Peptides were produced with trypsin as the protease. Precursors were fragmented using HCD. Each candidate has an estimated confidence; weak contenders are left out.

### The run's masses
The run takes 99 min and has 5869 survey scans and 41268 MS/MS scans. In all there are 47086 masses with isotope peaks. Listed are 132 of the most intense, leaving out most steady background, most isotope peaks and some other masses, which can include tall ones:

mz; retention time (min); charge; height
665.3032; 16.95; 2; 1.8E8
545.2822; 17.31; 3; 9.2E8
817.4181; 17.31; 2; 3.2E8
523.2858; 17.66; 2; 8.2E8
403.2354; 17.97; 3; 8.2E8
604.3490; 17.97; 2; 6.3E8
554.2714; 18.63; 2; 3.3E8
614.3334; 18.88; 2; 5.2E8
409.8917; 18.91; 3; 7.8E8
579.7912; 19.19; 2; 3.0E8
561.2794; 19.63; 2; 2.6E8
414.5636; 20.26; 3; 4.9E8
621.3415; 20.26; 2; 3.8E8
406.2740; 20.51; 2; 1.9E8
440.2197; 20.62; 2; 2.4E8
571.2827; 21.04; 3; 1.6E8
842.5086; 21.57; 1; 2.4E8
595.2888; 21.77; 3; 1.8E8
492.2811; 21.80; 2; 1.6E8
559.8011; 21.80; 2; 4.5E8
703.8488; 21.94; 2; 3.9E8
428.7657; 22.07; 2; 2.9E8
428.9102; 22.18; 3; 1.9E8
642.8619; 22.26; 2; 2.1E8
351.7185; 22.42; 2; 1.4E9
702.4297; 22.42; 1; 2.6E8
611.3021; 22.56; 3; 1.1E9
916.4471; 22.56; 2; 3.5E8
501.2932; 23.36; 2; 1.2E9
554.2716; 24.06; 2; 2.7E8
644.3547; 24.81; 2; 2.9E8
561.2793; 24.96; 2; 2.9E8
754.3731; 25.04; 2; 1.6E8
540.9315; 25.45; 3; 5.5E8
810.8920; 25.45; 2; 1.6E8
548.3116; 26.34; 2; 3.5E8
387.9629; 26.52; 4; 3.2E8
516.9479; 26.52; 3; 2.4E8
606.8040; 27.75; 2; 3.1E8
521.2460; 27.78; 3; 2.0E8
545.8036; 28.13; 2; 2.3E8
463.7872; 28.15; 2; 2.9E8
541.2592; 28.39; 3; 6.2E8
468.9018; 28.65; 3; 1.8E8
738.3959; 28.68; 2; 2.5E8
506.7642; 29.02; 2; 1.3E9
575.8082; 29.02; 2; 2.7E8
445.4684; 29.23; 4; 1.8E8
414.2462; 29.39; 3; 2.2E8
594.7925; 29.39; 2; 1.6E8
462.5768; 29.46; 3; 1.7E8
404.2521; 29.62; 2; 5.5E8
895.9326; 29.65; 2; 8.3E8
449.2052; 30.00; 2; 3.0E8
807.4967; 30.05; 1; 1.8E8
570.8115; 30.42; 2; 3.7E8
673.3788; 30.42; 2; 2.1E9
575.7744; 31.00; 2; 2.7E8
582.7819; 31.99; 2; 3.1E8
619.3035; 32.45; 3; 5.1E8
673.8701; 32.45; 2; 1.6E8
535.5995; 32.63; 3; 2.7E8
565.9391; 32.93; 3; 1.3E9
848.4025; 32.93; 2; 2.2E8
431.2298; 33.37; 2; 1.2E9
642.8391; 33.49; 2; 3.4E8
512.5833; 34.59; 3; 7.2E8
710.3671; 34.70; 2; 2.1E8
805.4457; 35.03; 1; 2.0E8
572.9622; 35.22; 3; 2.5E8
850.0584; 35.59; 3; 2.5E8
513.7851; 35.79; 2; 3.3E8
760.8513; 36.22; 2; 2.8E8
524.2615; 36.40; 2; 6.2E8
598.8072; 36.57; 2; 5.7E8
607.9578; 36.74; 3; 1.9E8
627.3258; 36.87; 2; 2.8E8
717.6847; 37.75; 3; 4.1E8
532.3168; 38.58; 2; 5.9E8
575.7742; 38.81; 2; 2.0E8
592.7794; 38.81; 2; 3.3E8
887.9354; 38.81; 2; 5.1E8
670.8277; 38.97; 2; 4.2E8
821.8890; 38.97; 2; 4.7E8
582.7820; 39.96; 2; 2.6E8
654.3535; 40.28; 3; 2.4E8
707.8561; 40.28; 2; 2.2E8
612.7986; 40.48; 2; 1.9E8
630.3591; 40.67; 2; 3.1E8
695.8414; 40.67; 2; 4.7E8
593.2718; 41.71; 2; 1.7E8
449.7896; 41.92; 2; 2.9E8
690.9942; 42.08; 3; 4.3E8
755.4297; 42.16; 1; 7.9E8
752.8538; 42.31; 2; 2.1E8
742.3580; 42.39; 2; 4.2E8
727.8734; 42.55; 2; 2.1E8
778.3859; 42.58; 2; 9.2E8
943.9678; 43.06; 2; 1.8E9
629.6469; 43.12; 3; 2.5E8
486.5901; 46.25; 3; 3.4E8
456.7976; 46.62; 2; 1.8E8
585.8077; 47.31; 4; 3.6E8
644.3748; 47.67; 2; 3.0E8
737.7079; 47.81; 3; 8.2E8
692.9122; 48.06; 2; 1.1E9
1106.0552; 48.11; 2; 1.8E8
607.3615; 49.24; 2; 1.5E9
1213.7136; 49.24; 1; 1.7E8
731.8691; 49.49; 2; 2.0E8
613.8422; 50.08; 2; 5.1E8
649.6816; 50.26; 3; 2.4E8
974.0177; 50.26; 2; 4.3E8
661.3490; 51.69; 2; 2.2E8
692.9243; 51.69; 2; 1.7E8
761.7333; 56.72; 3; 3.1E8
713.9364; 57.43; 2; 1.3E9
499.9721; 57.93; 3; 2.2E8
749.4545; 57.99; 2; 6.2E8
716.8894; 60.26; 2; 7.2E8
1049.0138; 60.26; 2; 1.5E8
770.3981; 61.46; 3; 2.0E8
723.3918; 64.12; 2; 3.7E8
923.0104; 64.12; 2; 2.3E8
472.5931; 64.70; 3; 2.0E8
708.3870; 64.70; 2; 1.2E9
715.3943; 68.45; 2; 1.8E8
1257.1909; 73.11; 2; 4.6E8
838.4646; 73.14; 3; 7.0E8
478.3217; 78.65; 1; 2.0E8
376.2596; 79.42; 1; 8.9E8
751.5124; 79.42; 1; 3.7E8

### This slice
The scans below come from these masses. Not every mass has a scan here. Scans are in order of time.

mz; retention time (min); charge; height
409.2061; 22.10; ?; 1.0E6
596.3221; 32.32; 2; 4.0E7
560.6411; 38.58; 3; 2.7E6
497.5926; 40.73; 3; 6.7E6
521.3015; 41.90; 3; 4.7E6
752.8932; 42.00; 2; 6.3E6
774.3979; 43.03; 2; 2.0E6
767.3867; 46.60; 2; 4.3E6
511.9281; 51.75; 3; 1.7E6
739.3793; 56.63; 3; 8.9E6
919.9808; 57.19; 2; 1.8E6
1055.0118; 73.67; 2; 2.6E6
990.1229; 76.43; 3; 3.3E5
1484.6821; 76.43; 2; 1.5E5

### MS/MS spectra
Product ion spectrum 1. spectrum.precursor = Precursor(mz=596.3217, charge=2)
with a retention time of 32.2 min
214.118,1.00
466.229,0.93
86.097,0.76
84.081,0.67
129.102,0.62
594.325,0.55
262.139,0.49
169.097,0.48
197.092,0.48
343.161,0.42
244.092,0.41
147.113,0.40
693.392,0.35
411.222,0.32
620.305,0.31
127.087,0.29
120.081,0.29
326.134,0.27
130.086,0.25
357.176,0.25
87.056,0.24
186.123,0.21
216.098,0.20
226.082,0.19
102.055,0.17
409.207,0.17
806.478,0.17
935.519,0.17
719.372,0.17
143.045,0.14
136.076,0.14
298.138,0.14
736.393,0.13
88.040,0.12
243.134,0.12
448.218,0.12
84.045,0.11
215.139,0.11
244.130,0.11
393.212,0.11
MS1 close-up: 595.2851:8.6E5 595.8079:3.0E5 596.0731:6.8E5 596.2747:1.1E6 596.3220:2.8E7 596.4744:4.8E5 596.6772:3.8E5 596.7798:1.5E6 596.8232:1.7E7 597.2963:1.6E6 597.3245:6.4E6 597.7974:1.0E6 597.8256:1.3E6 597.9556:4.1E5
Shortlist:
* VNELVK(carb)GFDK - tentative
* (carb)-VNELVKGFDK - doubtful
Fragment annotation (top candidate):
| m/z | ion |
|---|---|
| 84.045 | imm E-H2O |
| 84.081 | imm K-NH3 |
| 86.097 | imm L/I |
| 87.056 | imm N |
| 88.040 | imm D |
| 102.055 | imm E |
| 120.081 | imm F |
| 129.102 | y1-H2O |
| 130.086 | y1-NH3 |
| 147.113 | y1 |
| 186.123 | a2 |
| 197.092 | b2-NH3 |
| 214.118 | b2 |
| 215.139 | EL-CO internal |
| 216.098 | NE-CO internal |
| 226.082 | NE-H2O internal |
| 243.134 | EL internal |
| 244.092 | NE internal |
| 244.130 | y2-H2O |
| 262.139 | y2 |
| 326.134 | b3-NH3 |
| 343.161 | b3 |
| 357.176 | NEL internal |
| 409.207 | y3 |
| 448.218 | y4-H2O |
| 466.229 | y4 |
| 620.305 | y5-NH3 |
| 719.372 | y6-NH3 |
| 736.393 | y6 |

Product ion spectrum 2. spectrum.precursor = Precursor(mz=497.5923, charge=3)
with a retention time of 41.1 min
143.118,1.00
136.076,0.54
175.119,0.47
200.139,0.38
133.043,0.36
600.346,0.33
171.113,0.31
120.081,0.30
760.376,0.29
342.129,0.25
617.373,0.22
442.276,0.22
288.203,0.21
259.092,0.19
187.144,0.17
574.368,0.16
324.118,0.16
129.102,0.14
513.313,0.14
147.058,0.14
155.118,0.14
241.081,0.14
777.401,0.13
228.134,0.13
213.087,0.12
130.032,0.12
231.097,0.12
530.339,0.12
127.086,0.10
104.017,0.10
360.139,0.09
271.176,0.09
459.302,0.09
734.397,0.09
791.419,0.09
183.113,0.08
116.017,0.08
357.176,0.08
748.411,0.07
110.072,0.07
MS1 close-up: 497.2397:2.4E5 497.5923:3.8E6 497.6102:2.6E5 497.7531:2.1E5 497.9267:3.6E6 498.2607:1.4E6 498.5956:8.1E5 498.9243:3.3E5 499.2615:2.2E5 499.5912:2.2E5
Shortlist:
* NGLEETIC(cam)SAKIR - fairly confident
Fragment annotation:
| m/z | ion |
|---|---|
| 133.043 | imm C(cam) |
| 175.119 | y1 |
| 200.139 | y3-NH3++ |
| 271.176 | y2-NH3 |
| 288.203 | y2 |
| 574.368 | y5 |
| 734.397 | y6 |

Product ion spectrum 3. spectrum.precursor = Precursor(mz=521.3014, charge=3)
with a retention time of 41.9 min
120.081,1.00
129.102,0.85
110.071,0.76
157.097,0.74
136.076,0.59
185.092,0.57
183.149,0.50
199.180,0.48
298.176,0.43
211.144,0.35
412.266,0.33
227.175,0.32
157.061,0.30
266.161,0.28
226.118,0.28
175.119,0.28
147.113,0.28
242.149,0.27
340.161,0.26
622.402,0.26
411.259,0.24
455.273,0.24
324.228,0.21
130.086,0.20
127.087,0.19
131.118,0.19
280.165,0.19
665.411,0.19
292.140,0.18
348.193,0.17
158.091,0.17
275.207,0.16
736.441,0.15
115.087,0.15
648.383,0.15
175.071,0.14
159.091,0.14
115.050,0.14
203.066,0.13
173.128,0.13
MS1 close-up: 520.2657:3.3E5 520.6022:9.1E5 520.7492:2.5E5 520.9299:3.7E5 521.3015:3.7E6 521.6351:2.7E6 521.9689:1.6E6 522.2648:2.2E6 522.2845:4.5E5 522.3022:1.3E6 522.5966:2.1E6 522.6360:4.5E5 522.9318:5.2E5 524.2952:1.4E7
Shortlist: no reliable match

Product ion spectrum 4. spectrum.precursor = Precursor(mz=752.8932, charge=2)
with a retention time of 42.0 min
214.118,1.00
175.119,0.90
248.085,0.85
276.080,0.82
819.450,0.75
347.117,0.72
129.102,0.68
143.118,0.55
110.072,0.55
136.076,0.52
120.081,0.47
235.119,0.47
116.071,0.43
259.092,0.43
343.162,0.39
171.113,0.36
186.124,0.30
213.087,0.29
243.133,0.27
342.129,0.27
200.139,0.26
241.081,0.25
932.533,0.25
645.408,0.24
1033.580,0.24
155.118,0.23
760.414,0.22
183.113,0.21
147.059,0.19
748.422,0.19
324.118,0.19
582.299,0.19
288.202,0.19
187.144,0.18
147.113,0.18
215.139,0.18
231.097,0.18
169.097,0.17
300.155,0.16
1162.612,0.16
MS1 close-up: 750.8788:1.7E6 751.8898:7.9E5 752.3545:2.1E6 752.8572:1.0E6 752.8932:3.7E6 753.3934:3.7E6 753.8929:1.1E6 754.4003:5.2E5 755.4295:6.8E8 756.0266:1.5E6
Shortlist: no peptide assigned

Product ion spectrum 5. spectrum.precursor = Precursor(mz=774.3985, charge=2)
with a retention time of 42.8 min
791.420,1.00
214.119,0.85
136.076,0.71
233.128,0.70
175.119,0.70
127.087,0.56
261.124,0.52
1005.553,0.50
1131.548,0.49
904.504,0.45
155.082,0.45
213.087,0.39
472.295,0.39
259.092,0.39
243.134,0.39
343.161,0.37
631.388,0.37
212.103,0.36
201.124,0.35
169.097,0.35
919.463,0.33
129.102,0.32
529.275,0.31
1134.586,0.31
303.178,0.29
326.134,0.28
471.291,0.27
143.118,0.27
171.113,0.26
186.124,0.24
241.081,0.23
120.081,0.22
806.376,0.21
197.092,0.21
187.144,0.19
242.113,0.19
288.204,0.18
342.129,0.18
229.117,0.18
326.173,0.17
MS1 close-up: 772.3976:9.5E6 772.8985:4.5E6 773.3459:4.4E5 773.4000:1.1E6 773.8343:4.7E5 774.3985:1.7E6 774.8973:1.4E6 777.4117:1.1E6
Compared with scan 2, the neutral mass is about 57.03 Da heavier. Recurring here: that scan's y1 and y2. Moved by the same mass: scan 2's y5 to 631.388, y6 to 791.420.
Shortlist:
* NGLEETIC(cam)SAK(cam)IR - leaning
Fragment annotation:
| m/z | ion |
|---|---|
| 175.119 | y1 |
| 288.204 | y2 |
| 631.388 | y5 |
| 791.420 | y6 |
| 904.504 | y7 |
| 1005.553 | y8 |
| 1134.586 | y9 |

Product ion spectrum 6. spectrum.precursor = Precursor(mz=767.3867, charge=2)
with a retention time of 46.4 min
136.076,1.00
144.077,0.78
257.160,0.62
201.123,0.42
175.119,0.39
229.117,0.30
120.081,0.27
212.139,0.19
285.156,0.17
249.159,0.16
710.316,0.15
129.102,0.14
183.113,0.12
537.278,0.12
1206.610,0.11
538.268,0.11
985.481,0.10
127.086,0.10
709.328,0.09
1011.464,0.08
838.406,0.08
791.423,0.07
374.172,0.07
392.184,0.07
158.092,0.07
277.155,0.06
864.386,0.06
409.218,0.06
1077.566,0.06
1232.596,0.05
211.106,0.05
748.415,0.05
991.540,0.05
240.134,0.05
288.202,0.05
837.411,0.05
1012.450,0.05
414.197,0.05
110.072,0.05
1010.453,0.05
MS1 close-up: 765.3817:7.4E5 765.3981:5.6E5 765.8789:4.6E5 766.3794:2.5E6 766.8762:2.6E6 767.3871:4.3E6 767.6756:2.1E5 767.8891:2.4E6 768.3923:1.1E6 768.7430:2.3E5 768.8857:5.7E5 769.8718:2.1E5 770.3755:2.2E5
Shortlist: no confident match

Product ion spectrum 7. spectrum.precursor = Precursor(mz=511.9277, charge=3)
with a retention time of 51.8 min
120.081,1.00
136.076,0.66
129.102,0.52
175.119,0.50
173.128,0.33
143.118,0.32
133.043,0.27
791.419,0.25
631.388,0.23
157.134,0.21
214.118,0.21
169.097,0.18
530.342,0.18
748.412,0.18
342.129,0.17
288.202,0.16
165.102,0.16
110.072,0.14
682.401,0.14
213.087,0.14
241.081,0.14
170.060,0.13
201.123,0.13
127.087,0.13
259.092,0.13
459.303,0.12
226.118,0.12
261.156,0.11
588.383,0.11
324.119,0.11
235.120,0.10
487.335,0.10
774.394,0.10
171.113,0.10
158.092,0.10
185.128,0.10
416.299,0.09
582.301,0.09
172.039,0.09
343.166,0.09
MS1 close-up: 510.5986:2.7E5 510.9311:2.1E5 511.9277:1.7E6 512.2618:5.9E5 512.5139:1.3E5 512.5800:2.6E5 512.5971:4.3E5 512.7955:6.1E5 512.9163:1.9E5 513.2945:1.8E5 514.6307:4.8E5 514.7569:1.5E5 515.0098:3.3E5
Shortlist:
* NGLEETIC(cam)SAK(carb)IR - doubtful
Fragment annotation:
| m/z | ion |
|---|---|
| 133.043 | imm C(cam) |
| 158.092 | y1-NH3 |
| 175.119 | y1 |
| 288.202 | y2 |
| 459.303 | y3 |
| 530.342 | y4 |

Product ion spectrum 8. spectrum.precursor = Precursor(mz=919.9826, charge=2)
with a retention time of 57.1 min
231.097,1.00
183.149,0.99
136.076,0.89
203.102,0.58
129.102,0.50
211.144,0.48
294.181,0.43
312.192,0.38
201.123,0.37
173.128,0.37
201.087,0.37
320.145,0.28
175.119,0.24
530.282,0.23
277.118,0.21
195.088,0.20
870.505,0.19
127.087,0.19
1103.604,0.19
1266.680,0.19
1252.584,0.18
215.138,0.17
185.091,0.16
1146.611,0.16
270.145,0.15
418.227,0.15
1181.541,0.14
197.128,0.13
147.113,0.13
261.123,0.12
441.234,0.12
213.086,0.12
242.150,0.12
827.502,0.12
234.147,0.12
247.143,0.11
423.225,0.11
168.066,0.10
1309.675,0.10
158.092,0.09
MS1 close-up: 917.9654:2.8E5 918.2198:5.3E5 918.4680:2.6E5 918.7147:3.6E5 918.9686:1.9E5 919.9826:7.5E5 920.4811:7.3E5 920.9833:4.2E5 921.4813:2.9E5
Shortlist:
* KLSGK(carb)DVVFEYPITEA - doubtful
* K(carb)LSGKDVVFEYPITEA - doubtful
Fragment annotation (top candidate):
| m/z | ion |
|---|---|
| 136.076 | imm Y |
| 201.087 | y2-H2O |
| 312.192 | b3-NH3 |
| 320.145 | y3 |
| 441.234 | PITE internal |
| 530.282 | y5 |
| 870.505 | b8 |
| 1146.611 | b10 |
| 1309.675 | b11 |

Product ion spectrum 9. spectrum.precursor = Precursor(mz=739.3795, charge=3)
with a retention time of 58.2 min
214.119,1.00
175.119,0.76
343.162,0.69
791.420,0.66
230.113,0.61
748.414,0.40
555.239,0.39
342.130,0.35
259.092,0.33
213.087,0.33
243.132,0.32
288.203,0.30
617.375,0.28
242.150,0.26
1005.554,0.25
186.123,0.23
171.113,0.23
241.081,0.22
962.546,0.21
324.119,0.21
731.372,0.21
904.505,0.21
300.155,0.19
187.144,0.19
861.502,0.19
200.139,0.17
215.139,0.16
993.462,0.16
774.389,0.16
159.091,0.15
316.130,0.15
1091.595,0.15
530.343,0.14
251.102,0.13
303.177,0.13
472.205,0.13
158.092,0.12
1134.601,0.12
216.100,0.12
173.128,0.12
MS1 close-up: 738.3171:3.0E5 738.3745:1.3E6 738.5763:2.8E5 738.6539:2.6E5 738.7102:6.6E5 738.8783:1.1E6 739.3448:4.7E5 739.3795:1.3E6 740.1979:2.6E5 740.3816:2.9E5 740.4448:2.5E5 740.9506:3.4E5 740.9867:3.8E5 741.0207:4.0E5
Shortlist: unidentified

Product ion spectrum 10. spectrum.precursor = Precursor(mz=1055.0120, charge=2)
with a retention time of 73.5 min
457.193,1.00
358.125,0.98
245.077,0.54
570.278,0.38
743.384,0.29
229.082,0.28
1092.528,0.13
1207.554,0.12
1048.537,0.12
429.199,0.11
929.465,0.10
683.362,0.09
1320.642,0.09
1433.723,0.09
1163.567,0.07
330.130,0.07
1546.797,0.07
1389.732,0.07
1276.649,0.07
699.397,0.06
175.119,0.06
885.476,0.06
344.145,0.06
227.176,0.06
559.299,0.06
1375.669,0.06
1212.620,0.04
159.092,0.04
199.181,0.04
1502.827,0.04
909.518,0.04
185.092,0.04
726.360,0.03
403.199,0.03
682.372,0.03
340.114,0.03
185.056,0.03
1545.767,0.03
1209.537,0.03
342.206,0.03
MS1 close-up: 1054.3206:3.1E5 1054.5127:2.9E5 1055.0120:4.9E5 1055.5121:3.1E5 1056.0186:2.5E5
Shortlist:
* YDPSTGIYGMDFFVVLER - leaning
Fragment annotation:
| m/z | ion |
|---|---|
| 175.119 | y1 |
| 909.518 | y7 |
| 1212.620 | y10 |
| 1375.669 | y11 |
| 1545.767 | y13 |

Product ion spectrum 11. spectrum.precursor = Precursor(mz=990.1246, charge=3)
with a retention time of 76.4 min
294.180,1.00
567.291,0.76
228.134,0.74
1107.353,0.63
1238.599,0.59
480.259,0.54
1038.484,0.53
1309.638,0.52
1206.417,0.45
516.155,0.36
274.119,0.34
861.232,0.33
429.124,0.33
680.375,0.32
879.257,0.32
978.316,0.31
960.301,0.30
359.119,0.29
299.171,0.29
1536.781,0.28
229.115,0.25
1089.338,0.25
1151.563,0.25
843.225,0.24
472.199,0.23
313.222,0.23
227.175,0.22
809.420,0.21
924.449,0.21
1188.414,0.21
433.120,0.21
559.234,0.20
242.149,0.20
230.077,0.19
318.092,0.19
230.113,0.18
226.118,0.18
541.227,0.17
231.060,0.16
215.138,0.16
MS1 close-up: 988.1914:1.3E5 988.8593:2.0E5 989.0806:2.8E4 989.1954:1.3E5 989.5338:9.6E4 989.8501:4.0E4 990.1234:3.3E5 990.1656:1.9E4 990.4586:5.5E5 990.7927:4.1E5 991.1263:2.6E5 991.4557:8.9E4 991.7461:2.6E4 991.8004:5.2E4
Shortlist:
* ESDDSDDDVEVILGGIASLNDELSWFK - confident
Fragment annotation:
| m/z | ion |
|---|---|
| 227.175 | IL internal |
| 228.134 | LN internal |
| 230.077 | ND internal |
| 231.060 | DD internal |
| 242.149 | GIA internal |
| 274.119 | SW internal |
| 294.180 | y2 |
| 299.171 | GGIA internal |
| 318.092 | SDD internal |
| 359.119 | NDE internal |
| 429.124 | b4-H2O |
| 433.120 | DDSD internal |
| 472.199 | LNDE internal |
| 480.259 | y3 |
| 516.155 | b5-H2O |
| 567.291 | y4 |
| 680.375 | y5 |
| 809.420 | y6 |
| 861.232 | b8-H2O |
| 879.257 | b8 |
| 924.449 | y7 |
| 960.301 | b9-H2O |
| 978.316 | b9 |
| 1038.484 | y8 |
| 1089.338 | b10-H2O |
| 1107.353 | b10 |
| 1151.563 | y9 |
| 1188.414 | b11-H2O |
| 1206.417 | b11 |
| 1238.599 | y10 |
| 1309.638 | y11 |
| 1536.781 | y14 |

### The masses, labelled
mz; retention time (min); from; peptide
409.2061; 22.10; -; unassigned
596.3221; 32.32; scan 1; VNELVK(carb)GFDK (only a guess)
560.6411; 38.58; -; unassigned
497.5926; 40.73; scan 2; NGLEETIC(cam)SAKIR
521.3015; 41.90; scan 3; unassigned
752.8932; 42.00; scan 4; unassigned
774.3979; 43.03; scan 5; NGLEETIC(cam)SAK(cam)IR (uncertain)
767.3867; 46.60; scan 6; unassigned
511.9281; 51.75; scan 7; NGLEETIC(cam)SAK(carb)IR (only a guess)
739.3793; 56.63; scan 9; unassigned
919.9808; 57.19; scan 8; KLSGK(carb)DVVFEYPITEA (only a guess)
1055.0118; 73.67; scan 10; YDPSTGIYGMDFFVVLER (uncertain)
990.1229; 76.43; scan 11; ESDDSDDDVEVILGGIASLNDELSWFK
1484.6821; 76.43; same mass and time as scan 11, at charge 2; ESDDSDDDVEVILGGIASLNDELSWFK